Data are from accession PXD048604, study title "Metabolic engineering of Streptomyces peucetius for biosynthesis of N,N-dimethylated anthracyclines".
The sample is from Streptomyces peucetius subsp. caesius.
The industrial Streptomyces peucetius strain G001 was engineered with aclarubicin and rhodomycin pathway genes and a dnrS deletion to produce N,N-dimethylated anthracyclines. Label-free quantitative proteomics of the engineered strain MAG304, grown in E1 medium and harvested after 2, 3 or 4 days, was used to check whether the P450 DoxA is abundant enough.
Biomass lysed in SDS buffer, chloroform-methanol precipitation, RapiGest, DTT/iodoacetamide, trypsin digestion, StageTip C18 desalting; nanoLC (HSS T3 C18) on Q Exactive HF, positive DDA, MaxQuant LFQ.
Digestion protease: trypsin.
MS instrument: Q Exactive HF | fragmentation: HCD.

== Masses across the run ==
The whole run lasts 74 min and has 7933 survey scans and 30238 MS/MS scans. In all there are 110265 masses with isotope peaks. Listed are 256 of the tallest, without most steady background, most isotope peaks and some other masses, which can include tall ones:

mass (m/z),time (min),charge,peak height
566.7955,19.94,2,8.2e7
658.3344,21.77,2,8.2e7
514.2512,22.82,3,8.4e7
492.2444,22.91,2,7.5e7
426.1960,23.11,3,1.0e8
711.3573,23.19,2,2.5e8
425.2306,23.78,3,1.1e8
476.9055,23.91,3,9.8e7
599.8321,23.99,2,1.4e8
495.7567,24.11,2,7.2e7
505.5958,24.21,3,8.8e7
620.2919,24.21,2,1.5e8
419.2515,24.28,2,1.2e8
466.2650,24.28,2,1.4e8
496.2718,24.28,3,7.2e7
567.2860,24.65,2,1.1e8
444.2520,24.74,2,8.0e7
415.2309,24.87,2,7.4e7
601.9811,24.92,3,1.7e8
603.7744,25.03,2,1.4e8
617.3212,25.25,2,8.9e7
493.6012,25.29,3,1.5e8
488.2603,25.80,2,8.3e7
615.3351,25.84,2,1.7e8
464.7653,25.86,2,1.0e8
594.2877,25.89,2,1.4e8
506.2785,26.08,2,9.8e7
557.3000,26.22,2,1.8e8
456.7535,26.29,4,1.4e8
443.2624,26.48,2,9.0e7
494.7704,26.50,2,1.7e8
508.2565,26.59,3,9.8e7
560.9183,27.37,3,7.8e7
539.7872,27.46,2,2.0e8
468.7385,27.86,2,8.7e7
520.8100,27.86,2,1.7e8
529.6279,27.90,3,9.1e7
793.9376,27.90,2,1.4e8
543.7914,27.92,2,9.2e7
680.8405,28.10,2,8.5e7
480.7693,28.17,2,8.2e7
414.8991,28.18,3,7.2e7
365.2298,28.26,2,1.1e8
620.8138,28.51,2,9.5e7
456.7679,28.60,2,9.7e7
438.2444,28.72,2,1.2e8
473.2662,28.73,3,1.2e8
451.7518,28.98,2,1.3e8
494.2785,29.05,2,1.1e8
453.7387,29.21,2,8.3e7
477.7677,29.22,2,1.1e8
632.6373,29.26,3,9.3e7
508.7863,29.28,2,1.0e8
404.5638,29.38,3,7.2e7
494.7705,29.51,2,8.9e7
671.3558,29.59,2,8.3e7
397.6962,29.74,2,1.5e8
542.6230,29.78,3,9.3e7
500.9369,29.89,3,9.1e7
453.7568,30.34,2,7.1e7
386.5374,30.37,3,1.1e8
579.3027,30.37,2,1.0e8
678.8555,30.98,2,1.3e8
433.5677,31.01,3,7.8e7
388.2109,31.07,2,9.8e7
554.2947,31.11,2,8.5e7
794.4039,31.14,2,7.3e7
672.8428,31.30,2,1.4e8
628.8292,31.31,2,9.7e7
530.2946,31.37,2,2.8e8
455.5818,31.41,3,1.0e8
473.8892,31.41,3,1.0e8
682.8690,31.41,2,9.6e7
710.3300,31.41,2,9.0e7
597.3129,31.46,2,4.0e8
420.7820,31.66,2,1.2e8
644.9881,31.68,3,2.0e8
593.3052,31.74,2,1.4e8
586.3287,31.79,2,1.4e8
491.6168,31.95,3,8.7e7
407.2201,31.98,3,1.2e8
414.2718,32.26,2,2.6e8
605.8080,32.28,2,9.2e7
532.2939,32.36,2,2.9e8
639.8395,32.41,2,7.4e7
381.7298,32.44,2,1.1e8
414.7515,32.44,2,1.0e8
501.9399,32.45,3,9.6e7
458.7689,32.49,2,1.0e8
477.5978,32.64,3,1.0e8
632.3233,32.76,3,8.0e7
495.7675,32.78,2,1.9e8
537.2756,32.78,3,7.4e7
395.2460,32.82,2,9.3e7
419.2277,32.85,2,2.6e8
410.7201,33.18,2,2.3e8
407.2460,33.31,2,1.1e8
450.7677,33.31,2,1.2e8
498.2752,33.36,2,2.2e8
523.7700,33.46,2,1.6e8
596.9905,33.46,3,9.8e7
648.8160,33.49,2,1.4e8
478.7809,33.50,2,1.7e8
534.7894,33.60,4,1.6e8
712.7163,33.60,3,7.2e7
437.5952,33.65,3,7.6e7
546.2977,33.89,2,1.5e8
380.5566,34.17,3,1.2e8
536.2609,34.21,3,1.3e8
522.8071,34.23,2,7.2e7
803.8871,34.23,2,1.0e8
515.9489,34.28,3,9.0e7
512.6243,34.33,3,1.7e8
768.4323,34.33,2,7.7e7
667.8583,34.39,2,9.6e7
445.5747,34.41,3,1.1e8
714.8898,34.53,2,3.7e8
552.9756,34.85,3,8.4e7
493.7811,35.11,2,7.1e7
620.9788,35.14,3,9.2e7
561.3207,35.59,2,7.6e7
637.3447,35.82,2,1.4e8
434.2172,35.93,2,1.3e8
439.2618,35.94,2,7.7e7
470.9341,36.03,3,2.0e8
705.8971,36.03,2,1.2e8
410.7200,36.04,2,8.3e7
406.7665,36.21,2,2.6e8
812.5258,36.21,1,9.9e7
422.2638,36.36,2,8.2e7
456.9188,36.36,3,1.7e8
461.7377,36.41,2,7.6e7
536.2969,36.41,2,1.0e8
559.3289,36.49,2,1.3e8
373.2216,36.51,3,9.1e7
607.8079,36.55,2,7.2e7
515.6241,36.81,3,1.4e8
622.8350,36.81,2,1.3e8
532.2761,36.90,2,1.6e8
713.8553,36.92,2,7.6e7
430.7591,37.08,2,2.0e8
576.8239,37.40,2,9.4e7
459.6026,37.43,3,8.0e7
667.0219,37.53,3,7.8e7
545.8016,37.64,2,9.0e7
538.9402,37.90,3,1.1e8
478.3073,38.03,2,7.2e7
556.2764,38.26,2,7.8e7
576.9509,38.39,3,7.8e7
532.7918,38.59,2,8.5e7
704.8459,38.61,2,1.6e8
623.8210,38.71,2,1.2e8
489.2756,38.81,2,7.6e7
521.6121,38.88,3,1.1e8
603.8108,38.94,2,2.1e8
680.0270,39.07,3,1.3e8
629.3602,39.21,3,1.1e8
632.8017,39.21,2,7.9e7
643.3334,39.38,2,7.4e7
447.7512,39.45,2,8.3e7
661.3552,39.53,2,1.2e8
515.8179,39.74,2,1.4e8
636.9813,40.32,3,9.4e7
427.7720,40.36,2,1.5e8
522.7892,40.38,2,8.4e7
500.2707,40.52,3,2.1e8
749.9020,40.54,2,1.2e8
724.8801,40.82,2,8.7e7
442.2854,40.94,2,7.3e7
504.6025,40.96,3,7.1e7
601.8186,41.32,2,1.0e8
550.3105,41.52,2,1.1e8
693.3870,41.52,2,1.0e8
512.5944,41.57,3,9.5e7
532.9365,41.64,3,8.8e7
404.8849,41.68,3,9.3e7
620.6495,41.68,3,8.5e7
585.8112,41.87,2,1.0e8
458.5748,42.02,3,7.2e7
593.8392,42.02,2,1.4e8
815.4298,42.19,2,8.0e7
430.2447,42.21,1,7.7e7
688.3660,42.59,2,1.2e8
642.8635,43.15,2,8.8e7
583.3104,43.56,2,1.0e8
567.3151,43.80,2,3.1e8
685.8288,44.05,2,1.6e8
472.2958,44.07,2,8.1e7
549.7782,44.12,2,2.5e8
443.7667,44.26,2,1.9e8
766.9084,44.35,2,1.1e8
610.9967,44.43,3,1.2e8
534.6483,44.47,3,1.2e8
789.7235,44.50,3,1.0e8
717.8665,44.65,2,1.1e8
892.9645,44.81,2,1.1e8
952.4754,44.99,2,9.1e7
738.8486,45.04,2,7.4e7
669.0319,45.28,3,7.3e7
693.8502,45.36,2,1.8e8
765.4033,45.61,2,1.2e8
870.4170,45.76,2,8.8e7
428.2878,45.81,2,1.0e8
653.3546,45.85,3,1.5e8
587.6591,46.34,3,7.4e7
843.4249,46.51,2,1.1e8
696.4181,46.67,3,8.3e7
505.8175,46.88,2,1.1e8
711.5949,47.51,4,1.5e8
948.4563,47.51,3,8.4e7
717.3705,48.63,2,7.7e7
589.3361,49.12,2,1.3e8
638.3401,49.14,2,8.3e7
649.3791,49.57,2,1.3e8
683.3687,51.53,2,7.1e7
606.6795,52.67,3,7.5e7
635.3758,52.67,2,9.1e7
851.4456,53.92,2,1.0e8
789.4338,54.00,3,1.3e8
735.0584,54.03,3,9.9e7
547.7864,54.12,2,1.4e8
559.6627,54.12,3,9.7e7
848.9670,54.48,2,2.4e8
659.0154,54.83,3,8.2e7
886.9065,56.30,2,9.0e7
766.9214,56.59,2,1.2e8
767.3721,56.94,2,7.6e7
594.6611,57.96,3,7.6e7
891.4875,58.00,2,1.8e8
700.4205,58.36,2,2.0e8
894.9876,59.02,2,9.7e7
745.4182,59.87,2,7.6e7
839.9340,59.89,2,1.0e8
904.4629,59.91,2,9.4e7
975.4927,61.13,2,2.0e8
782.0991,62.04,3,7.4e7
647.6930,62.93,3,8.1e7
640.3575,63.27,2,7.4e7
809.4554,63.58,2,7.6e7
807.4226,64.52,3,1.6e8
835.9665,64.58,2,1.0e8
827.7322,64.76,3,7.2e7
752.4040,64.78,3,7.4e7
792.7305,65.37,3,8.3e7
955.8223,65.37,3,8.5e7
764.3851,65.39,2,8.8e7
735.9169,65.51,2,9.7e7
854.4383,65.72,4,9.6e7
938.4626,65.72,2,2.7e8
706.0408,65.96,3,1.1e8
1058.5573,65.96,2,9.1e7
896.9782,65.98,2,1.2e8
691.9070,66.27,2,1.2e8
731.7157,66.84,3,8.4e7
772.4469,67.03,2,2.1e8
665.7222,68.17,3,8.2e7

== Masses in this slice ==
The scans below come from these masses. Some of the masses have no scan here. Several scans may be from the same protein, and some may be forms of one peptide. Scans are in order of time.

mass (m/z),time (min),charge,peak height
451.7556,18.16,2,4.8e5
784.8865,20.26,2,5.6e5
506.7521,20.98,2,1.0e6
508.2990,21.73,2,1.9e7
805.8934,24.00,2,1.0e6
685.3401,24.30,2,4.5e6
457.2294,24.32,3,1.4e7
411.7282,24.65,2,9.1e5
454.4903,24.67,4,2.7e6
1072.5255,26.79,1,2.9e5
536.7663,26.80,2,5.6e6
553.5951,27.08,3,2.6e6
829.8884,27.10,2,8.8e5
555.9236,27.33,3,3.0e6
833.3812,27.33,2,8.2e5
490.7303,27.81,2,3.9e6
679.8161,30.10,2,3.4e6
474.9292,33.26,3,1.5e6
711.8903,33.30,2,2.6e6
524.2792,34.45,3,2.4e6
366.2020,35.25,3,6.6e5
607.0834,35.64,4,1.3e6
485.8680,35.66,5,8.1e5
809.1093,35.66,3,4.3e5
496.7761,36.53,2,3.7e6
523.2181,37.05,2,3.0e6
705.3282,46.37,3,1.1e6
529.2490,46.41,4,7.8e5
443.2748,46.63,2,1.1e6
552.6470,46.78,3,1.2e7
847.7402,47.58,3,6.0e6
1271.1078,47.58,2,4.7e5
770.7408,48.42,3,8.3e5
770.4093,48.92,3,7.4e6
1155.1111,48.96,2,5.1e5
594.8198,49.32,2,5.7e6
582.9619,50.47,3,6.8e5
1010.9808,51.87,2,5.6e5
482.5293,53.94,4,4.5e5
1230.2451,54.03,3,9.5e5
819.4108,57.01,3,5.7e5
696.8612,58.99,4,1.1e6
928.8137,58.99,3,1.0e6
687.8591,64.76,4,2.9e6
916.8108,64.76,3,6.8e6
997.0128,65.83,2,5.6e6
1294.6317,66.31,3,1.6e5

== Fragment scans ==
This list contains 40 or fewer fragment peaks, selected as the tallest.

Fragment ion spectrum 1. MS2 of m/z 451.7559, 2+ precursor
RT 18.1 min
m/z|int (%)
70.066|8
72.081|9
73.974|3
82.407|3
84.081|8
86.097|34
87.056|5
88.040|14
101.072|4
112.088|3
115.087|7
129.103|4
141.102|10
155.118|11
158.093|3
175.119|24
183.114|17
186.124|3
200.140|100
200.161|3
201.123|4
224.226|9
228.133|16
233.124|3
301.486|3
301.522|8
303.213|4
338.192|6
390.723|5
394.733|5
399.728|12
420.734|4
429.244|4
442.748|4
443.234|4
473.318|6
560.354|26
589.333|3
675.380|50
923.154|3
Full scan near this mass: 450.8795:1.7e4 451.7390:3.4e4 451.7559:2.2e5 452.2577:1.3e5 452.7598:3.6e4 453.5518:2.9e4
Hits:
  NIDSAVKR	high, 99%
Labelled peaks: Imm-V 72.081, Imm-K-NH3 84.081, Imm-L/I 86.097, a1 87.056, Imm-D 88.040, Imm-R-NH3 112.088, y1-NH3 158.093, y1 175.119, a2 200.140, b2 228.133, y2 303.213, y6++ 338.192, y7++ 394.733, precursor-H2O++ 442.748, y4 473.318, y5 560.354, y6 675.380

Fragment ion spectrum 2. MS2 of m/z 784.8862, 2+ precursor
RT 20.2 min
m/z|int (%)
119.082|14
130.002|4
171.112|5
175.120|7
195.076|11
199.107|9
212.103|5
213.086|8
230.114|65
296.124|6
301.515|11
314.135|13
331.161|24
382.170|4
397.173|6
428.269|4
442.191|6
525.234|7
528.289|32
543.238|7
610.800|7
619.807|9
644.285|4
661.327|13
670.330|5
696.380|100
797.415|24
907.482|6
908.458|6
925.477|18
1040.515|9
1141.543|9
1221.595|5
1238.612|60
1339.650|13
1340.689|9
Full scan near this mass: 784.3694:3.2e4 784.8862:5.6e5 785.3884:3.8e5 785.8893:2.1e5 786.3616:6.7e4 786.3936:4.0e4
Hits:
  TQTPTDQTPAPGQAR	high, 99%
Protein: PhoH-like protein (OGH68_11515, A0ABY6I501)
Labelled peaks: int. TP-CO 171.112, y1 175.120, int. TP 199.107, b2-H2O 212.103, b2-NH3 213.086, b2 230.114, b3-NH3 314.135, b3 331.161, int. PTDQ 442.191, y5 528.289, int. PTDQT 543.238, y12-H2O++ 610.800, y12++ 619.807, b6 644.285, y13-H2O++ 661.327, y13++ 670.330, y7 696.380, y8 797.415, y9-H2O 907.482, y9-NH3 908.458, y9 925.477, y10 1040.515, y11 1141.543, y12-NH3 1221.595, y12 1238.612, y13 1339.650

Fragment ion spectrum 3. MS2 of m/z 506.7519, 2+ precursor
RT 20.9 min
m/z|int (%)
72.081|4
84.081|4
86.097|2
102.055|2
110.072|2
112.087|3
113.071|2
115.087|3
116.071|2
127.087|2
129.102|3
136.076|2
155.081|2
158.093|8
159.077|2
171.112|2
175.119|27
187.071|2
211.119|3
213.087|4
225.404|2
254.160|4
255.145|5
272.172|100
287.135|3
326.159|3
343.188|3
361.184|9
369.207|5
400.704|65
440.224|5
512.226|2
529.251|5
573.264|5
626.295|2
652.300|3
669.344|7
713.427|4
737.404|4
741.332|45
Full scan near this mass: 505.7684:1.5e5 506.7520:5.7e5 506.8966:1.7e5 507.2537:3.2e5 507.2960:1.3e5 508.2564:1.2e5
Hits:
  WRGEPDPR	high, 99%
Protein: citrate synthase (unknown stereospecificity) (OGH68_15845, A0ABY6I728)
Labelled peaks: Imm-E 102.055, Imm-R-NH3 112.087, y1-NH3 158.093, int. GE-CO 159.077, y1 175.119, int. GE 187.071, int. PD 213.087, y2-H2O 254.160, y2-NH3 255.145, y2 272.172, b2-NH3 326.159, b2 343.188, int. RGEP 440.224, b4-NH3 512.226, b4 529.251, y6-H2O 652.300, b6 741.332

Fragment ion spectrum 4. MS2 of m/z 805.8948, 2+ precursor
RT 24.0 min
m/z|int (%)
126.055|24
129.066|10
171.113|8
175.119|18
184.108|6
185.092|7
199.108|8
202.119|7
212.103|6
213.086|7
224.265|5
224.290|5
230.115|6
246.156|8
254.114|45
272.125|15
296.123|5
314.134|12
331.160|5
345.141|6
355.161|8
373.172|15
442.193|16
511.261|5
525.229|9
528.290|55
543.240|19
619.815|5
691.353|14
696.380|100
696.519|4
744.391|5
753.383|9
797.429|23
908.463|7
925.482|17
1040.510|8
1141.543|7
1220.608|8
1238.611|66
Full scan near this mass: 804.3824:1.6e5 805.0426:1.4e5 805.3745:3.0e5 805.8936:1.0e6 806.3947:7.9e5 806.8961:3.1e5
Against scan 2, this peptide measures about 42.02 Da heavier. Shared peaks include that scan's y1, y5, y7, y8, y9, y10, y12 and y12++. Moved by the same mass: scan 2's b2 to 272.125, b3 to 373.172.
Hits:
  [+42.0106]-TQTPTDQTPAPGQAR	high, 99%
Protein: PhoH-like protein (OGH68_11515, A0ABY6I501)
Labelled peaks: int. TP-CO 171.113, y1 175.119, int. TP 199.108, int. QT-CO 202.119, int. QT-H2O 212.103, int. QT 230.115, y2 246.156, b2-H2O 254.114, b2 272.125, int. PTD-H2O 296.123, int. PTD 314.134, int. TDQ 345.141, b3-H2O 355.161, b3 373.172, int. PTDQ 442.193, y5-NH3 511.261, y5 528.290, int. PTDQT 543.240, y12++ 619.815, y7 696.380, y8 797.429, y9-NH3 908.463, y9 925.482, y10 1040.510, y12-H2O 1220.608, y12 1238.611

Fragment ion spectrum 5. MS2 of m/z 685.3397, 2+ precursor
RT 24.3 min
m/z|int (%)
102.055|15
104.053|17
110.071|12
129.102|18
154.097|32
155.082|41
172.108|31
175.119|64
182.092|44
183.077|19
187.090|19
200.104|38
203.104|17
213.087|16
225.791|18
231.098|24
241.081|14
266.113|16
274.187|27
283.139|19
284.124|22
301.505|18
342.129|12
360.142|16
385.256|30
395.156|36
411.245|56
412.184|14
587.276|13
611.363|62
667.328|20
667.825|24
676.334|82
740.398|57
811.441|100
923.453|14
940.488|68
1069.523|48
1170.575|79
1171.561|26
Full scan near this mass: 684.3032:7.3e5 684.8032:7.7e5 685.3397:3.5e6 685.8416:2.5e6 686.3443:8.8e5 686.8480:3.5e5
Hits:
  QATEEAESLHVR	high, 99%
Labelled peaks: Imm-E 102.055, Imm-H 110.071, a2 172.108, y1 175.119, b2-H2O 182.092, b2-NH3 183.077, b2 200.104, int. TE-CO 203.104, int. TE-H2O 213.087, int. TE 231.098, y2 274.187, b3-H2O 283.139, b3-NH3 284.124, int. TEE-H2O 342.129, int. TEE 360.142, y3 411.245, b4-H2O 412.184, y5 611.363, precursor-H2O++ 676.334, y6 740.398, y7 811.441, y8-NH3 923.453, y8 940.488, y9 1069.523, y10 1170.575

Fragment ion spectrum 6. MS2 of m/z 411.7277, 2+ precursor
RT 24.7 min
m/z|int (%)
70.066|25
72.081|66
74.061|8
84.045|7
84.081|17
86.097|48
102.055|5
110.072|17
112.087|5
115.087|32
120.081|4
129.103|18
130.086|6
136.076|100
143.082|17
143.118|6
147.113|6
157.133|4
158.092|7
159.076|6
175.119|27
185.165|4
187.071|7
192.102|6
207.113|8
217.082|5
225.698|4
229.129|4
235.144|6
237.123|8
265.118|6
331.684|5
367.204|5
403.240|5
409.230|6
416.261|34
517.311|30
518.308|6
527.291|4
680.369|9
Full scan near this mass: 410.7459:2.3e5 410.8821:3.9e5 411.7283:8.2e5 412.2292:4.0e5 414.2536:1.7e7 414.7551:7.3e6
Hits:
  AAYTGLAR	fairly high, 95%
Protein: HAD-IA family hydrolase (OGH68_04300, A0ABY6I1B0)
Labelled peaks: Imm-T 74.061, Imm-L/I 86.097, Imm-R-NH3 112.087, a2 115.087, Imm-Y 136.076, b2 143.082, y1-NH3 158.092, int. TG 159.076, y1 175.119, y2-NH3 229.129, int. YT-CO 237.123, int. YT 265.118, y6-H2O++ 331.684, y7-H2O++ 367.204, y4 416.261, y5 517.311, y6 680.369

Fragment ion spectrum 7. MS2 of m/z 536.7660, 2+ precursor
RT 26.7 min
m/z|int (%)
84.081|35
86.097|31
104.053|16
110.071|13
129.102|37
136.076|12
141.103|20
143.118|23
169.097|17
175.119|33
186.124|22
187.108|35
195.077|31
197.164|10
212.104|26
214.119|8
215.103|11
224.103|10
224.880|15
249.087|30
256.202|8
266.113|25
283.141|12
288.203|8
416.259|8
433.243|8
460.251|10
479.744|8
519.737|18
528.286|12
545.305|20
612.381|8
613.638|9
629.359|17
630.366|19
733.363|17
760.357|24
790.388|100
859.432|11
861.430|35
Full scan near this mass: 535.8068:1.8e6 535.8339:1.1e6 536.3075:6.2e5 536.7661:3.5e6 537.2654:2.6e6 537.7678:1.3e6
Hits:
  NPAGGMEQLR	high, 99%
Labelled peaks: Imm-L/I 86.097, Imm-M 104.053, int. PA-CO 141.103, int. PA 169.097, y1 175.119, b2-NH3 195.077, b2 212.104, b3-NH3 266.113, b3 283.141, y2 288.203, y3 416.259, y9++ 479.744, y4-NH3 528.286, y4 545.305, y6 733.363, y7 790.388, y8 861.430

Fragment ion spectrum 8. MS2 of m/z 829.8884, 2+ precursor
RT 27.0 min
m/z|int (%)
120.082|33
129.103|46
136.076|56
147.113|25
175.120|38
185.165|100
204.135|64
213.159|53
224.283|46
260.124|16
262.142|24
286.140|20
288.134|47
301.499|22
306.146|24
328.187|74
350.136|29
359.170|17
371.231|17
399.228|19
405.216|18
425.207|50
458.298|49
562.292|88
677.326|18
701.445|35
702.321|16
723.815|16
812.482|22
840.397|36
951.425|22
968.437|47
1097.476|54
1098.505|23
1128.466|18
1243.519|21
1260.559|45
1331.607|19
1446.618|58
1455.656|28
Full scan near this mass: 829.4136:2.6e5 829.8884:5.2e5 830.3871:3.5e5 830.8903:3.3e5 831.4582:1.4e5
Hits:
  IVDAYEQYDSRN[+0.9840]GK	high, 99%
Protein: PhoH-like protein (OGH68_11515, A0ABY6I501)
Labelled peaks: y1-H2O 129.103, Imm-Y 136.076, y1 147.113, a2 185.165, y2 204.135, b2 213.159, int. VDA 286.140, b3 328.187, int. DAY 350.136, int. DSR 359.170, a4 371.231, b4 399.228, b5 562.292, y6 677.326, y12++ 723.815, y7 840.397, y8-NH3 951.425, y8 968.437, b9 1097.476, y10-NH3 1243.519, y10 1260.559, y11 1331.607, y12 1446.618, b12 1455.656

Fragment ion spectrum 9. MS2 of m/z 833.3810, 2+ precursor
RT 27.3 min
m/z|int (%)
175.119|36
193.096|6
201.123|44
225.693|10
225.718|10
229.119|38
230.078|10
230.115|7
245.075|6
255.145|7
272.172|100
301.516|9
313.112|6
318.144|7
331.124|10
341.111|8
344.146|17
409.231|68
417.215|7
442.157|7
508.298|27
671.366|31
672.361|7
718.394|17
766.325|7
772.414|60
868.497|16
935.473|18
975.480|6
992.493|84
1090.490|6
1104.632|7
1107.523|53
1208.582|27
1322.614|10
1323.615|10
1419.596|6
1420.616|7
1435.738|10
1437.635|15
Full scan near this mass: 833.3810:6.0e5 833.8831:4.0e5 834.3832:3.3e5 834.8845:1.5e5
Hits:
  VEDNTDGYTYVHPR	high, 99%
Labelled peaks: y1 175.119, a2 201.123, b2 229.119, int. DN 230.078, int. ED 245.075, y2-NH3 255.145, y2 272.172, int. DNT-H2O 313.112, int. DNT 331.124, b3 344.146, y3 409.231, y4 508.298, y5 671.366, y6 772.414, y7 935.473, y8 992.493, y9-NH3 1090.490, y9 1107.523, y10 1208.582, y11 1322.614, y11 isotope 1323.615, y12-NH3 1420.616, y12 1437.635

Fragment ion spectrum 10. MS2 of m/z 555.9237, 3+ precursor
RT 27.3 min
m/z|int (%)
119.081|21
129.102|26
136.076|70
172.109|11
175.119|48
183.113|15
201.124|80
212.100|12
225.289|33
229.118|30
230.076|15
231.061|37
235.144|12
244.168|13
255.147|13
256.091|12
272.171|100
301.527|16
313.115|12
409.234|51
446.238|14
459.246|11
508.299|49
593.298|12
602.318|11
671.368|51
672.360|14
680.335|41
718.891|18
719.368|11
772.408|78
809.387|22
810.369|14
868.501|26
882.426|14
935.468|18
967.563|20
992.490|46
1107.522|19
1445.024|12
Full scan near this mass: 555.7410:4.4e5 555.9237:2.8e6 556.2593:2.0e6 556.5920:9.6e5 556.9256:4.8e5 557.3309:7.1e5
Same neutral mass as scan 9, at another charge and at about the same time. Shared peaks include that scan's y2, y3, y4, y5, y6, y7, y8 and y9.
Hits:
  VEDNTDGYTYVHPR	high, 99%
Labelled peaks: Imm-Y 136.076, y1 175.119, a2 201.124, b2 229.118, int. DN 230.076, y2-NH3 255.147, y2 272.171, y3 409.234, y4 508.299, y5 671.368, y6 772.408, y7 935.468, y8 992.490, y9 1107.522

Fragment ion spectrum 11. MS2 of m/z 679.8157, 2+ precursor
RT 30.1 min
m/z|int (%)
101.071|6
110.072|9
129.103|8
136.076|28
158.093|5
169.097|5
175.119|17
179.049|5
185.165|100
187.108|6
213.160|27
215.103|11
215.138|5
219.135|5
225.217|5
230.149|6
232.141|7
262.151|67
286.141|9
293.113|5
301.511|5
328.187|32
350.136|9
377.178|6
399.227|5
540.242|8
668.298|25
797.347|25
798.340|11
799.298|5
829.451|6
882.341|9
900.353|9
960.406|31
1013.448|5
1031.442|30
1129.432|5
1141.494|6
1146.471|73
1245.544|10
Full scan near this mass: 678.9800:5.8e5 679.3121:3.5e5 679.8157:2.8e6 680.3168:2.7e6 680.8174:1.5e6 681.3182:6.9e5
Against scan 8, this peptide measures about 300.15 Da lighter. Recurring here: scan 8's b2, b3 and b4. Shifted by that mass: that scan's y6 to 377.178 (y3 here), y7 to 540.242 (y4 here), y8 to 668.298 (y5 here), y10 to 960.406 (y7 here), y11 to 1031.442 (y8 here).
Hits:
  IVDAYEQYDSR	high, 99%
Protein: PhoH-like protein (OGH68_11515, A0ABY6I501)
Labelled peaks: Imm-Q 101.071, Imm-Y 136.076, y1-NH3 158.093, y1 175.119, a2 185.165, int. VD-CO 187.108, b2 213.160, int. VD 215.103, y2 262.151, int. VDA 286.141, int. YE 293.113, b3 328.187, int. DAY 350.136, y3 377.178, b4 399.227, y4 540.242, y5 668.298, y6 797.347, y7 960.406, y8 1031.442, y9 1146.471, y10 1245.544

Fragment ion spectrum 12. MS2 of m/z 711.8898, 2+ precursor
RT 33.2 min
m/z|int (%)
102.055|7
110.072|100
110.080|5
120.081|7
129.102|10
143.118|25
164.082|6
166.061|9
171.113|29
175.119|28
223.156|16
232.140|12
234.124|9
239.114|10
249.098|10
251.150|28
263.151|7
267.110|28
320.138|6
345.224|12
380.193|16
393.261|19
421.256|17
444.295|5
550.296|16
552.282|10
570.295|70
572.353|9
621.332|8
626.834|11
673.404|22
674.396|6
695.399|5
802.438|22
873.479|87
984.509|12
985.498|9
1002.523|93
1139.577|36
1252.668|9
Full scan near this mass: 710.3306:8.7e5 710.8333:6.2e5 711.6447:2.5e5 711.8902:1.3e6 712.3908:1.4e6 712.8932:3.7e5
Hits:
  AVLHEAETQVLGR	high, 99%
Labelled peaks: Imm-E 102.055, Imm-H 110.072, a2 143.118, b2 171.113, y1 175.119, int. LH-CO 223.156, y2 232.140, int. HE-CO 239.114, int. HE-H2O 249.098, int. LH 251.150, int. HE 267.110, y3 345.224, int. LHE 380.193, a4 393.261, b4 421.256, y4 444.295, b5 550.296, y10++ 570.295, y5 572.353, b6 621.332, y11++ 626.834, y6 673.404, y7 802.438, y8 873.479, y9-H2O 984.509, y9-NH3 985.498, y9 1002.523, y10 1139.577, y11 1252.668

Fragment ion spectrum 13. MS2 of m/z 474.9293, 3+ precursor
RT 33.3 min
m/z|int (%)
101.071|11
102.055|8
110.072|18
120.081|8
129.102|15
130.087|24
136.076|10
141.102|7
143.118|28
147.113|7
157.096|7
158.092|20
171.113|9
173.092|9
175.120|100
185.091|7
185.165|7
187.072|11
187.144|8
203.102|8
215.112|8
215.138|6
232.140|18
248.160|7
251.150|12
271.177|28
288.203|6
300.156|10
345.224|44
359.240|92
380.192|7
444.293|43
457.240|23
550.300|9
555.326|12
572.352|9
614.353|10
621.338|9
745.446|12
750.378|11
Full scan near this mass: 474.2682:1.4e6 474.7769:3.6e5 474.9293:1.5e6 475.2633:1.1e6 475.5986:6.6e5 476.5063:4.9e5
The same neutral mass as scan 12, in a different charge state and at about the same time. Shared peaks include that scan's b2, b5, b6, y1, y2, y3, y4 and y5.
Hits:
  AVLHEAETQVLGR	high, 99%
Labelled peaks: Imm-Q 101.071, Imm-E 102.055, Imm-H 110.072, a2 143.118, y1-NH3 158.092, b2 171.113, y1 175.120, y2-NH3 215.112, y2 232.140, int. LH 251.150, y3 345.224, int. LHE 380.192, y4 444.293, b5 550.300, y5-NH3 555.326, y5 572.352, b6 621.338, b7 750.378

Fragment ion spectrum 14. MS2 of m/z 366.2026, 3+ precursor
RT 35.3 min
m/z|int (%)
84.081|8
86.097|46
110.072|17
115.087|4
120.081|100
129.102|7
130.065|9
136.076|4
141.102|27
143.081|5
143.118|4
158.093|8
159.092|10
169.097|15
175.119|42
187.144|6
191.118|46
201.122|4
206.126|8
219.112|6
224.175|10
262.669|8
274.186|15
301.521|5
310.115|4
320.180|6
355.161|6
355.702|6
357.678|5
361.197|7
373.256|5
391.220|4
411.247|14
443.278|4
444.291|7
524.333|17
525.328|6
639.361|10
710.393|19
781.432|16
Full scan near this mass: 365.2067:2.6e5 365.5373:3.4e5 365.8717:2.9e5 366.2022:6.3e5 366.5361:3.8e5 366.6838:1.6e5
Hits:
  AFPAADIHVR	high, 99%
Protein: PhoH-like protein (OGH68_11515, A0ABY6I501)
Labelled peaks: Imm-L/I 86.097, Imm-H 110.072, int. AA-CO 115.087, Imm-F 120.081, int. PA-CO 141.102, int. AA 143.081, y1-NH3 158.093, int. PA 169.097, y1 175.119, a2 191.118, y3++ 206.126, b2 219.112, y4++ 262.669, y2 274.186, y5++ 320.180, int. PAAD 355.161, y6++ 355.702, y7++ 391.220, y3 411.247, y4 524.333, y5 639.361, y6 710.393, y7 781.432

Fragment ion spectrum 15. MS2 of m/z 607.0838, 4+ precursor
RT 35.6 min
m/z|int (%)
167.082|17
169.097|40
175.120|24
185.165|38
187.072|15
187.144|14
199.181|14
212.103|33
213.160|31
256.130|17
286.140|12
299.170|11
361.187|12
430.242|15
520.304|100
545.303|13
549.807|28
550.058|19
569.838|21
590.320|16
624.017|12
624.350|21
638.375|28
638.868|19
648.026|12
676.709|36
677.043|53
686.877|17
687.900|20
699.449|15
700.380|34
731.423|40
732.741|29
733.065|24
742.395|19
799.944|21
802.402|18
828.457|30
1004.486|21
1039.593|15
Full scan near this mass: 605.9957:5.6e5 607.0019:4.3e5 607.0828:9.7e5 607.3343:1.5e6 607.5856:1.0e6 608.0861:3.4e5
Hits:
  GTAPASATLGHSVHVPVSGLRPGTR	high, 99%
Labelled peaks: int. AP 169.097, y1 175.120, b3-H2O 212.103, int. PAS 256.130, y4 430.242, y10++ 520.304, y22++++ 549.807, y22++++ isotope 550.058, y11++ 569.838, y18+++ 624.017, y18+++ isotope 624.350, y12++ 638.375, y20+++ 676.709, y20+++ isotope 677.043, y13++ 687.900, y21+++ 700.380, y14++ 731.423, y22+++ 732.741, b16++ 742.395, y15++ 799.944, y16++ 828.457, y10 1039.593

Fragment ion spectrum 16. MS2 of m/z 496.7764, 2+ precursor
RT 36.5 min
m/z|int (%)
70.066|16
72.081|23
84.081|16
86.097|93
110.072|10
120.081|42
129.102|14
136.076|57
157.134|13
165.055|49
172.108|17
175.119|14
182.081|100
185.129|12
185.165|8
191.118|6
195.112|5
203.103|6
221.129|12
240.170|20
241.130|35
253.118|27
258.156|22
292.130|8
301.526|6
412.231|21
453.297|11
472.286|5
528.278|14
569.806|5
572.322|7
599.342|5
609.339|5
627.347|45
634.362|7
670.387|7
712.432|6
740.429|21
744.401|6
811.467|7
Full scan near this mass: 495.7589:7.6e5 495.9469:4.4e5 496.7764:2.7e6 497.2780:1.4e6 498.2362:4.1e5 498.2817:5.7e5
Hits:
  KGVGGEVLAY	medium, 80%
Protein: Small ribosomal subunit protein uS8 (rpsH, A0ABY6IA48), if the peptide is right
Labelled peaks: Imm-V 72.081, Imm-K-NH3 84.081, Imm-L/I 86.097, Imm-Y 136.076, int. LA-CO 157.134, y1 182.081, int. LA 185.129, b5-H2O++ 191.118, y2 253.118, b6 528.278, b7-H2O 609.339, b7 627.347, a8 712.432, b8 740.429, b9 811.467

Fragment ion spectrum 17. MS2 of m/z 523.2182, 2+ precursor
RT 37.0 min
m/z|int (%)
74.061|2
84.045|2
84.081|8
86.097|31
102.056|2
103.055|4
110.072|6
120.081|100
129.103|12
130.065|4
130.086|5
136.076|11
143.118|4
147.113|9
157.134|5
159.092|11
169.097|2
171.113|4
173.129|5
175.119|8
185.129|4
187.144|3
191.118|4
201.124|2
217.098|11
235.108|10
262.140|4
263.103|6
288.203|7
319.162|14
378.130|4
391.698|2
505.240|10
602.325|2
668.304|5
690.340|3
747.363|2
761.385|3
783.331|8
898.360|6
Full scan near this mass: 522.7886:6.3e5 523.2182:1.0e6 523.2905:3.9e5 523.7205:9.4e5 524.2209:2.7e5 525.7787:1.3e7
Hits:
  FDDYWGDK	high, 99%
Labelled peaks: Imm-K-NH3 84.081, Imm-F 120.081, y1-H2O 129.103, y1-NH3 130.086, Imm-Y 136.076, y1 147.113, Imm-W 159.092, a2 235.108, y2 262.140, b2 263.103, y3 319.162, b3 378.130, y4 505.240, y5 668.304, y6 783.331, y7 898.360

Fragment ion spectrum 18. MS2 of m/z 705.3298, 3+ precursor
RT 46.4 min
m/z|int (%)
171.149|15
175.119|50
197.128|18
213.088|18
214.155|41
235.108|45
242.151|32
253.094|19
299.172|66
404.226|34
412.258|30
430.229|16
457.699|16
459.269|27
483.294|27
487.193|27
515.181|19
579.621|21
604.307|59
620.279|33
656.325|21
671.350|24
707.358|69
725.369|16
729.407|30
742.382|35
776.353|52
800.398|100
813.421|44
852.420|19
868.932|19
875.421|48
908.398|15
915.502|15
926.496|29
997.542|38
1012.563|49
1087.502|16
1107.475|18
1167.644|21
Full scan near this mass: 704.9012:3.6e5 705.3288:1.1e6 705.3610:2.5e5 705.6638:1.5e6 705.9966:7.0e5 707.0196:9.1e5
Hits:
  DFDHWGRLPDVGDAEASAR	high, 99%
Labelled peaks: y1 175.119, int. PD 213.088, a2 235.108, int. DH 253.094, y4 404.226, b7++ 457.699, y16+++ 579.621, y6 604.307, b10++ 620.279, y14++ 707.358, y8 776.353, y15++ 800.398, y16++ 868.932, y9 875.421, y11 1087.502

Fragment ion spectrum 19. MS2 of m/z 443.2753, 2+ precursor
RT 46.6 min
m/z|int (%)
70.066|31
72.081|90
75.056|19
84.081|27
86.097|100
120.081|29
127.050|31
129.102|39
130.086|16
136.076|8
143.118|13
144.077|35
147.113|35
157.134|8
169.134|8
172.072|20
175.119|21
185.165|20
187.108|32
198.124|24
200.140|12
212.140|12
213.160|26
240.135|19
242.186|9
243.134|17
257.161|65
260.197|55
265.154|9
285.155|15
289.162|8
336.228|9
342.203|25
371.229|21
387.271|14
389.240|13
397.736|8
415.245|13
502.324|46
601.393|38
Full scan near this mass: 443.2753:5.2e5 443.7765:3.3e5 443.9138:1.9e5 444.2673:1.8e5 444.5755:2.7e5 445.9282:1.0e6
Hits:
  [+57.0215]-NLVLELK	fairly high, 90%
Protein: Small ribosomal subunit protein uS8 (rpsH, A0ABY6IA48)
Labelled peaks: Imm-V 72.081, Imm-K-NH3 84.081, Imm-L/I 86.097, y1-H2O 129.102, y1-NH3 130.086, a1 144.077, y1 147.113, b1 172.072, int. LV-CO 185.165, int. LV 213.160, y2-H2O 242.186, int. LE 243.134, a2 257.161, y2 260.197, b2 285.155, int. VLE 342.203, y3-H2O 371.229, y3 389.240, y4 502.324, y5 601.393

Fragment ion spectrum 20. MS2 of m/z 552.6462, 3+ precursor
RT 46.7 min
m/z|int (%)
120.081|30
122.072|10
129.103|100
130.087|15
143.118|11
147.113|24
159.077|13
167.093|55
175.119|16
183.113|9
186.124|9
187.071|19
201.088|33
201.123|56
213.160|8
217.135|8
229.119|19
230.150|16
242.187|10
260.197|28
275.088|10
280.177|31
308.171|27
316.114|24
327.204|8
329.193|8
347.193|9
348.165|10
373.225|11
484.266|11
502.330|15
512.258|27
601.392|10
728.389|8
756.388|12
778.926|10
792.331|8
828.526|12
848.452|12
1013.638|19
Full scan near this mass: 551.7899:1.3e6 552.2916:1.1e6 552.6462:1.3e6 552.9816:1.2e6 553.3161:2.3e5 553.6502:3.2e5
Compared with scan 19, the neutral mass is about 770.38 Da heavier. Recurring here: scan 19's y1, y2, y4 and y5.
Hits:
  VEDAEVGKNLVLELK	high, 99%
Protein: Small ribosomal subunit protein uS8 (rpsH, A0ABY6IA48)
Labelled peaks: y1-H2O 129.103, y1-NH3 130.087, y1 147.113, a2 201.123, b2 229.119, y2-H2O 242.187, y2 260.197, int. EDA 316.114, int. NLV 327.204, y4 502.330, y5 601.392, y14++ 778.926, y7 828.526, y9 1013.638

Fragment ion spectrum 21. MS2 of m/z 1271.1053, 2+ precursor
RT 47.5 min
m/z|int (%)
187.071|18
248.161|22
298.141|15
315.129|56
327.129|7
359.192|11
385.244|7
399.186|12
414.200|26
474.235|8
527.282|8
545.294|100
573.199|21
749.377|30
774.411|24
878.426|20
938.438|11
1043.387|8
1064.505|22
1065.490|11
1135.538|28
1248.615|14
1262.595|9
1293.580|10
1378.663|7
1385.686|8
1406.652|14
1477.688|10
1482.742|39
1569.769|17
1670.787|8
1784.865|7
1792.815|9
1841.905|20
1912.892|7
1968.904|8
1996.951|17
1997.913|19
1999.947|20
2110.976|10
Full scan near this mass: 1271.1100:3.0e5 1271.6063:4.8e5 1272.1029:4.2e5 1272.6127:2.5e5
Hits:
  DAQVQSAGNTSPHLAWEGFPAETK	high, 99%
Labelled peaks: b2 187.071, y2 248.161, int. PAE 298.141, b3 315.129, y3-H2O 359.192, int. PAET 399.186, b4 414.200, y5-H2O 527.282, y5 545.294, y7 749.377, y8 878.426, y9 1064.505, y10 1135.538, y11 1248.615, precursor-NH3++ 1262.595, b13 1293.580, a14 1378.663, y12 1385.686, b14 1406.652, b15 1477.688, y13 1482.742, y14 1569.769, y15 1670.787, y16 1784.865, b17 1792.815, y17 1841.905, y18 1912.892, b19 1996.951, y19 1999.947, y20-NH3 2110.976

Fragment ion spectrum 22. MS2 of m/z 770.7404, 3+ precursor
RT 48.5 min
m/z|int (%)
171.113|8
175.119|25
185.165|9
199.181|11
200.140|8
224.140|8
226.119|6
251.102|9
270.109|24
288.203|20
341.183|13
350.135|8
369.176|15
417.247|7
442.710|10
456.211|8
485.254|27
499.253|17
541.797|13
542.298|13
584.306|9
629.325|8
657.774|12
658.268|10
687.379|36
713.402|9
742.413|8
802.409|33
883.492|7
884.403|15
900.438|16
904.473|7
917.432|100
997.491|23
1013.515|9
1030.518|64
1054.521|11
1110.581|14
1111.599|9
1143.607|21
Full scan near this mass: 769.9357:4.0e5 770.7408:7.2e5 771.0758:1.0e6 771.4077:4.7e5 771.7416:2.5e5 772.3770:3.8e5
Hits:
  GLPGDVSKGDQILIN[+0.9840]DGNVELR	fairly high, 90%
Labelled peaks: b2 171.113, y1 175.119, int. PGD 270.109, y2 288.203, int. PGDV 369.176, y3 417.247, int. PGDVS 456.211, b12++ 584.306, y6 687.379, y7 802.409, y8 917.432, y19-NH3++ 1013.515, y9 1030.518, b11 1054.521, y10 1143.607

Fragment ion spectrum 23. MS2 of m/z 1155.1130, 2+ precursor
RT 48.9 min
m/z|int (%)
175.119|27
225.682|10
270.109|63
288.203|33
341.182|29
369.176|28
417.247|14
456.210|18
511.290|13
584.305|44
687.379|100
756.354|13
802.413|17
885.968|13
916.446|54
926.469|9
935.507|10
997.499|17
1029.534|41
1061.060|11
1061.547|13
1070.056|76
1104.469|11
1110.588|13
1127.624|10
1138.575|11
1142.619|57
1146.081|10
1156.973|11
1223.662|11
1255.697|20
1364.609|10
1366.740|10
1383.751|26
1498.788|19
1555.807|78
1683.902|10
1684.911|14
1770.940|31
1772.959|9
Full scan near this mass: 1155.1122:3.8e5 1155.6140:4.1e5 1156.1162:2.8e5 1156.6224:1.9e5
Compared with scan 22, this peptide measures about 0.99 Da lighter. Recurring here: scan 22's b12++, y1, y2, y3, y6 and y7. Moved by the same mass: that scan's y8 to 916.446, y9 to 1029.534, y10 to 1142.619.
Hits:
  GLPGDVSKGDQILINDGNVELR	high, 99%
Labelled peaks: y1 175.119, int. PGD 270.109, y2 288.203, int. PGDV 369.176, y3 417.247, int. PGDVS 456.210, b12++ 584.305, y6 687.379, y7 802.413, y16++ 885.968, y8 916.446, y17++ 935.507, y9 1029.534, y20-H2O++ 1061.060, y20-NH3++ 1061.547, y20++ 1070.056, y10 1142.619, y11 1255.697, y12-NH3 1366.740, y12 1383.751, y13 1498.788, y14 1555.807, y15 1683.902, y15 isotope 1684.911, y16 1770.940

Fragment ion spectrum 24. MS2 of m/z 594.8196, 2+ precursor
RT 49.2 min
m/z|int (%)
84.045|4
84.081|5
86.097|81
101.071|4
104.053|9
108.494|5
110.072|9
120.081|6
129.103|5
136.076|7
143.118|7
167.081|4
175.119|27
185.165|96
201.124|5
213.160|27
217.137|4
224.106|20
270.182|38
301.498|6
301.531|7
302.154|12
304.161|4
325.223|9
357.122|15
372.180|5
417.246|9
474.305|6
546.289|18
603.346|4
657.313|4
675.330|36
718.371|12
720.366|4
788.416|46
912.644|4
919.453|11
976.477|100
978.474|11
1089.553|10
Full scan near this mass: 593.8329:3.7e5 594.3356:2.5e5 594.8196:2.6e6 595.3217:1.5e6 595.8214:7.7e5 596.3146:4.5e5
Hits:
  VLGMIEEIER	high, 99%
Protein: citrate synthase (unknown stereospecificity) (OGH68_15845, A0ABY6I728)
Labelled peaks: Imm-E-H2O 84.045, Imm-L/I 86.097, Imm-M 104.053, y1 175.119, a2 185.165, b2 213.160, b3 270.182, int. LGM 302.154, y2 304.161, int. IEE 372.180, y3 417.246, y4 546.289, y5-H2O 657.313, y5 675.330, y6 788.416, y7 919.453, y8 976.477, y9 1089.553

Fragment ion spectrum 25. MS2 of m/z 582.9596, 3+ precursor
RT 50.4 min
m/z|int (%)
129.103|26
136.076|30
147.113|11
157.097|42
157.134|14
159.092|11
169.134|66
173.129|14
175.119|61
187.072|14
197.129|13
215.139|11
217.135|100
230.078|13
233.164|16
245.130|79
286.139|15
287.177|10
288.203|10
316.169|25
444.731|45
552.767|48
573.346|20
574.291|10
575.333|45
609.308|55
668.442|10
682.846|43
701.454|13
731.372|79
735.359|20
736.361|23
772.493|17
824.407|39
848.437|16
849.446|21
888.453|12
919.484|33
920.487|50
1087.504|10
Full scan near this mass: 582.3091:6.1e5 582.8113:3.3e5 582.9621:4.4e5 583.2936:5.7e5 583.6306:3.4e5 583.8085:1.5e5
Hits:
  VGEPFITDAEDELRR	high, 99%
Labelled peaks: a2 129.103, b2 157.097, y1 175.119, int. GE 187.072, int. IT-H2O 197.129, int. IT 215.139, b3 286.139, y4++ 287.177, y7++ 444.731, y9++ 552.767, y4 573.346, int. PFITD 574.291, y10++ 609.308, y11++ 682.846, y12++ 731.372, y14++ 824.407, y7 888.453, y9-NH3 1087.504
Likely interfering peptide: LMALC[+57.0215]PGFVR, 2+, precursor 582.31. Ions: b2 245.130, b3 316.169, y5 575.333, y6 735.359, y8 919.484

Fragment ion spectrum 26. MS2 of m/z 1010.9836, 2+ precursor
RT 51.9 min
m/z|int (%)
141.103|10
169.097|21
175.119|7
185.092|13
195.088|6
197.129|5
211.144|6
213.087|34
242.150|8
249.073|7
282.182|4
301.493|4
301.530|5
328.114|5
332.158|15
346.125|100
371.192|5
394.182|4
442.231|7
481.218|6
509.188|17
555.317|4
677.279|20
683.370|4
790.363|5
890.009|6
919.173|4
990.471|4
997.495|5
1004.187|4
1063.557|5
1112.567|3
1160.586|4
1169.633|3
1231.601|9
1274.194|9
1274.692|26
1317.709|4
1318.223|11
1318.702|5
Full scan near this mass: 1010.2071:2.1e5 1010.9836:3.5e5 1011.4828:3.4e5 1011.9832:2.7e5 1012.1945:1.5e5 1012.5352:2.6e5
Hits:
  AAVAELQEQGYALPAYPDD	high, 99%
Labelled peaks: int. PA-CO 141.103, int. PA 169.097, int. PD-CO 185.092, int. LP 211.144, int. PD 213.087, b3 242.150, y2 249.073, int. ALP 282.182, y3-H2O 328.114, y3 346.125, int. ELQ 371.192, b5 442.231, y4 509.188, b6 555.317, y6 677.279, b7 683.370, y7 790.363, b10 997.495, b12 1231.601

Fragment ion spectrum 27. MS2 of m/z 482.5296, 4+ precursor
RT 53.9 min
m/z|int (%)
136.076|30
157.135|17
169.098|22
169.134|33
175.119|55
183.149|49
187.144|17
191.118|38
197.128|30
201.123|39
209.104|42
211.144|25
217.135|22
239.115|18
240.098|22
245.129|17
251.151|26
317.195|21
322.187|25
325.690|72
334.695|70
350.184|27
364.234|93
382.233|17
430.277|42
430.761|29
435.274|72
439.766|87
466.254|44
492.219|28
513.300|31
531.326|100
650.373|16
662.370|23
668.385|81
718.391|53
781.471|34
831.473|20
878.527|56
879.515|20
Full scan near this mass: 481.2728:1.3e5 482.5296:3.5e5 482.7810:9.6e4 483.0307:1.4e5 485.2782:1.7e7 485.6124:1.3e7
Hits:
  LLHAPADLAFPLHTIAAR	high, 99%
Labelled peaks: int. AP 169.098, y1 175.119, int. PL-CO 183.149, int. HA 209.104, int. PL 211.144, int. FP-CO 217.135, int. HT 239.115, int. FP 245.129, int. LH 251.151, y3 317.195, int. LHA 322.187, y6-H2O++ 325.690, y6++ 334.695, b3 364.234, y7-H2O++ 382.233, y4 430.277, y8-H2O++ 430.761, b4 435.274, y8++ 439.766, y9++ 513.300, y5 531.326, y6-H2O 650.373, y6 668.385, b7 718.391, y7 781.471, b8 831.473, y8 878.527

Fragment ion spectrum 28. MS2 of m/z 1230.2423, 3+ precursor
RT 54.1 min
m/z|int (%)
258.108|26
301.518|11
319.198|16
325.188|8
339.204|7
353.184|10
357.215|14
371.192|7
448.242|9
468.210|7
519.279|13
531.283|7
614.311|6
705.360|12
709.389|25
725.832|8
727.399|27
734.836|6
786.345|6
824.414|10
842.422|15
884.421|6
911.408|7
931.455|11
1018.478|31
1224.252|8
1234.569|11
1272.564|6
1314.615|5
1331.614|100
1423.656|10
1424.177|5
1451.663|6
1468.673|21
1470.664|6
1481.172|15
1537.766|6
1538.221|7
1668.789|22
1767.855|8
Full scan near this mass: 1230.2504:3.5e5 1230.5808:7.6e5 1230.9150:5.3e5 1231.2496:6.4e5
Hits:
  EQIDKLN[+0.9840]GEEDFSTVDVVSLHPTDSPEWAETAK isolated at M+1	fairly high, 90%
Labelled peaks: b2 258.108, y3 319.198, y6++ 353.184, int. IDK 357.215, b3 371.192, y4 448.242, b4-H2O 468.210, y5 519.279, b5 614.311, y6 705.360, b6-H2O 709.389, y13-H2O++ 725.832, b6 727.399, y13++ 734.836, b7-H2O 824.414, b7 842.422, y16++ 884.421, b16++ 911.408, y8 931.455, y9 1018.478, precursor-NH3+++ 1224.252, y11 1234.569, b11 1272.564, y12 1331.614, y26++ 1423.656, y13-NH3 1451.663, y13 1468.673, y27++ 1481.172, y15 1668.789, y16 1767.855

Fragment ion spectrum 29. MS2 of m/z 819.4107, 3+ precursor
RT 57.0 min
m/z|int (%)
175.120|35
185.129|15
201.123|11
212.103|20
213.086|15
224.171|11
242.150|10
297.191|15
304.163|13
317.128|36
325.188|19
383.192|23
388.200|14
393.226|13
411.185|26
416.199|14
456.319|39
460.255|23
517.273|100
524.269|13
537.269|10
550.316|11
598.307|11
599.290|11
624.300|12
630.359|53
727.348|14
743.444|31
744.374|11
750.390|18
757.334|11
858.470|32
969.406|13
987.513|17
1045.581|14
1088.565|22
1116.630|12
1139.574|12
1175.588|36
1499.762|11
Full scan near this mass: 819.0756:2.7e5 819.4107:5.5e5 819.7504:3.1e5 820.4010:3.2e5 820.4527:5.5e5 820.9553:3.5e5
Hits:
  MANVSLQPDPGGLSTEDLIGGVER isolated at M+1	high, 99%
Labelled peaks: y1 175.120, int. SL 201.123, int. PGG 212.103, int. PD 213.086, int. LQ 242.150, y2 304.163, b3 317.128, int. PGGL 325.188, a4 388.200, b4 416.199, y4 460.255, y5 517.273, int. PDPGGL 537.269, b6-H2O 598.307, b6-NH3 599.290, y6 630.359, b7-NH3 727.348, y7 743.444, b7 744.374, y15++ 750.390, y8 858.470, y9 987.513, y10 1088.565, y11 1175.588, y15 1499.762

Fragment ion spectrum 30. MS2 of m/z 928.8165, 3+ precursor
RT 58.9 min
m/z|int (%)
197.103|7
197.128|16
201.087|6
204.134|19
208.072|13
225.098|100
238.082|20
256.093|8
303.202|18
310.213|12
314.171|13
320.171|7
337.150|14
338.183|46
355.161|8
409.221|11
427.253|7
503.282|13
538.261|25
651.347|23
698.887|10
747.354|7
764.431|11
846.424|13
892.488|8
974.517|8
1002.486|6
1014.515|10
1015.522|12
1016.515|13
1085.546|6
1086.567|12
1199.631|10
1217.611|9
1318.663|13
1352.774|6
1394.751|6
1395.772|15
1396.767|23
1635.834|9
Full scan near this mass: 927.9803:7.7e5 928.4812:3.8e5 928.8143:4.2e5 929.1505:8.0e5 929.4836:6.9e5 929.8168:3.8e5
Hits:
  SHIAEILQQEGFITGWKVEDAEVGK	high, 99%
Protein: Small ribosomal subunit protein uS8 (rpsH, A0ABY6IA48)
Labelled peaks: a2 197.103, int. AE 201.087, y2 204.134, b2 225.098, y3 303.202, int. IAE 314.171, b3-H2O 320.171, b3 338.183, b4 409.221, int. IAEI 427.253, y5 503.282, b5 538.261, b6 651.347, y7 747.354, b7 764.431, y8 846.424, b8 892.488, y9 974.517, y18-NH3++ 1002.486, y11 1217.611, y12 1318.663, y15 1635.834

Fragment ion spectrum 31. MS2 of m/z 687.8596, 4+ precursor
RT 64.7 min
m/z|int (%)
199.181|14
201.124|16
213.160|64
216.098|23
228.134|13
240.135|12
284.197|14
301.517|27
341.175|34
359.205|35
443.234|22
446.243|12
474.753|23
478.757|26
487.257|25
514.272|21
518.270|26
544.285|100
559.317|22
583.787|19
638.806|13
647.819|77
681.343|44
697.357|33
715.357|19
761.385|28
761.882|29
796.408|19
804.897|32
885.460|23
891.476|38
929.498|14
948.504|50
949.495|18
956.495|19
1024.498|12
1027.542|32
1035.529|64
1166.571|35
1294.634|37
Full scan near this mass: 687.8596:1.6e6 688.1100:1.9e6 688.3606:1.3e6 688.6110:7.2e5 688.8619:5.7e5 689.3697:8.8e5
Hits:
  VIASTGADVAAALSGAVGAMSGPLHGGAPSR	high, 99%
Protein: citrate synthase (unknown stereospecificity) (OGH68_15845, A0ABY6I728)
Labelled peaks: int. LS 201.124, b2 213.160, int. SGA 216.098, int. GAV 228.134, b3 284.197, y7++ 341.175, y3 359.205, y9++ 446.243, y10++ 474.753, y5 487.257, y11++ 518.270, y6 544.285, y12++ 583.787, y14-H2O++ 638.806, y14++ 647.819, y7 681.343, y15++ 697.357, b8 715.357, y17++ 761.385, y17++ isotope 761.882, b9-H2O 796.408, y18++ 804.897, b10 885.460, y9 891.476, y10 948.504, b11 956.495, b12 1027.542, y11 1035.529, y12 1166.571, y14 1294.634

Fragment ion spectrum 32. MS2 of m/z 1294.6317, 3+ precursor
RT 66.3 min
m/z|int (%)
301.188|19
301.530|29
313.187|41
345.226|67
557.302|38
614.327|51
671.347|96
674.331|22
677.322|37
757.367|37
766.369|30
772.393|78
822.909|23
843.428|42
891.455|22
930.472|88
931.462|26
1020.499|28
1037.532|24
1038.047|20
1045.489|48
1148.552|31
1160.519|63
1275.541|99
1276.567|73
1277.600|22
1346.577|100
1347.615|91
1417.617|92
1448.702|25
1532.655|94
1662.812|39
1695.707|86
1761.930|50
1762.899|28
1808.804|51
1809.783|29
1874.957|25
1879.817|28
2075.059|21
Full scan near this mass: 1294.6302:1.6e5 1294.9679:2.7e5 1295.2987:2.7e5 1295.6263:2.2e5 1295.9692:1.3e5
Hits:
  LYREDLTEQQATTLVIQALYDAADDDSATGGPDVAR	high, 99%
Labelled peaks: int. IQA 313.187, y3 345.226, y5 557.302, y6 614.327, y7 671.347, b11++ 674.331, b5 677.322, b13-H2O++ 766.369, y8 772.393, b14-H2O++ 822.909, y9 843.428, b7 891.455, y10 930.472, b8 1020.499, b18++ 1037.532, y11 1045.489, b9 1148.552, y12 1160.519, y13 1275.541, y14 1346.577, y15 1417.617, b12 1448.702, y16 1532.655, b14 1662.812, y17 1695.707, b15 1761.930, y18 1808.804, b16 1874.957, y19 1879.817

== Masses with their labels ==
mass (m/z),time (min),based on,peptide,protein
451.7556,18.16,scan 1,NIDSAVKR,-
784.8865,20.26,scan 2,TQTPTDQTPAPGQAR,PhoH-like protein (A0ABY6I501)
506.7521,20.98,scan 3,WRGEPDPR,citrate synthase (unknown stereospecificity) (A0ABY6I728)
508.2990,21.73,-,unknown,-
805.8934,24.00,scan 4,[+42.0106]-TQTPTDQTPAPGQAR,PhoH-like protein (A0ABY6I501)
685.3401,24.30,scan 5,QATEEAESLHVR,-
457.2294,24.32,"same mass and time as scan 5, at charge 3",QATEEAESLHVR,-
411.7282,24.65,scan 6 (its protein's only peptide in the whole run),AAYTGLAR,HAD-IA family hydrolase (A0ABY6I1B0) (rests on one peptide)
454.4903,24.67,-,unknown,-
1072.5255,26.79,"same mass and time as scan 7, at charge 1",NPAGGMEQLR,-
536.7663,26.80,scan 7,NPAGGMEQLR,-
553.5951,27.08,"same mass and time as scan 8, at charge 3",IVDAYEQYDSRN[+0.9840]GK,PhoH-like protein (A0ABY6I501)
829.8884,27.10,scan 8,IVDAYEQYDSRN[+0.9840]GK,PhoH-like protein (A0ABY6I501)
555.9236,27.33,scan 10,VEDNTDGYTYVHPR,-
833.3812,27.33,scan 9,VEDNTDGYTYVHPR,-
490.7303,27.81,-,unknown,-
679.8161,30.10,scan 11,IVDAYEQYDSR,PhoH-like protein (A0ABY6I501)
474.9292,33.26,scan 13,AVLHEAETQVLGR,-
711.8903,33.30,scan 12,AVLHEAETQVLGR,-
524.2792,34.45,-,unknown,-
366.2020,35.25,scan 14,AFPAADIHVR,PhoH-like protein (A0ABY6I501)
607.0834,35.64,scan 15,GTAPASATLGHSVHVPVSGLRPGTR,-
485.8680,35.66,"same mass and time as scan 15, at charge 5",GTAPASATLGHSVHVPVSGLRPGTR,-
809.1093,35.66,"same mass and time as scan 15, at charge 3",GTAPASATLGHSVHVPVSGLRPGTR,-
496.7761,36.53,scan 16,KGVGGEVLAY (uncertain),"rpsH, if the peptide is right"
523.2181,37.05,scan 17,FDDYWGDK,-
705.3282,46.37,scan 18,DFDHWGRLPDVGDAEASAR,-
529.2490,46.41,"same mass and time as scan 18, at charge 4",DFDHWGRLPDVGDAEASAR,-
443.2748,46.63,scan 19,[+57.0215]-NLVLELK,rpsH
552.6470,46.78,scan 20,VEDAEVGKNLVLELK,rpsH
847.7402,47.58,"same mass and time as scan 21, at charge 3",DAQVQSAGNTSPHLAWEGFPAETK,-
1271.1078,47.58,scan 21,DAQVQSAGNTSPHLAWEGFPAETK,-
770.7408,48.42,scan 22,GLPGDVSKGDQILIN[+0.9840]DGNVELR,-
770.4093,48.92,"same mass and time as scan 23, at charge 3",GLPGDVSKGDQILINDGNVELR,-
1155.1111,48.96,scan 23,GLPGDVSKGDQILINDGNVELR,-
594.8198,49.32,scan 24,VLGMIEEIER,citrate synthase (unknown stereospecificity) (A0ABY6I728)
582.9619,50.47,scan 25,VGEPFITDAEDELRR,-
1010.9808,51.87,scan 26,AAVAELQEQGYALPAYPDD,-
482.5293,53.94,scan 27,LLHAPADLAFPLHTIAAR,-
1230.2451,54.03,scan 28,EQIDKLN[+0.9840]GEEDFSTVDVVSLHPTDSPEWAETAK isolated at M+1,-
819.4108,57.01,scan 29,MANVSLQPDPGGLSTEDLIGGVER isolated at M+1,-
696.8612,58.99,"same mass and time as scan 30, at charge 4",SHIAEILQQEGFITGWKVEDAEVGK,rpsH
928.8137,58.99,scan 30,SHIAEILQQEGFITGWKVEDAEVGK,rpsH
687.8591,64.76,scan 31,VIASTGADVAAALSGAVGAMSGPLHGGAPSR,citrate synthase (unknown stereospecificity) (A0ABY6I728)
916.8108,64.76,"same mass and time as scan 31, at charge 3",VIASTGADVAAALSGAVGAMSGPLHGGAPSR,citrate synthase (unknown stereospecificity) (A0ABY6I728)
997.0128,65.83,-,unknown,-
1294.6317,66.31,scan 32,LYREDLTEQQATTLVIQALYDAADDDSATGGPDVAR,-

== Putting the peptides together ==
- Scans 2, 4, 8, 11 and 14: 4 peptides of PhoH-like protein (OGH68_11515, A0ABY6I501). These scans cover residues 2-16, 44-53 and 687-700 of its 700 residues.
- Scans 3, 24 and 31: 3 peptides of citrate synthase (unknown stereospecificity) (OGH68_15845, A0ABY6I728). These scans cover residues 149-156 and 182-222 of its 366 residues.
- Scans 19, 20 and 30: 3 peptides of Small ribosomal subunit protein uS8 (rpsH, A0ABY6IA48). These scans cover residues 34-65 of its 132 residues. Scan 16 may belong here too.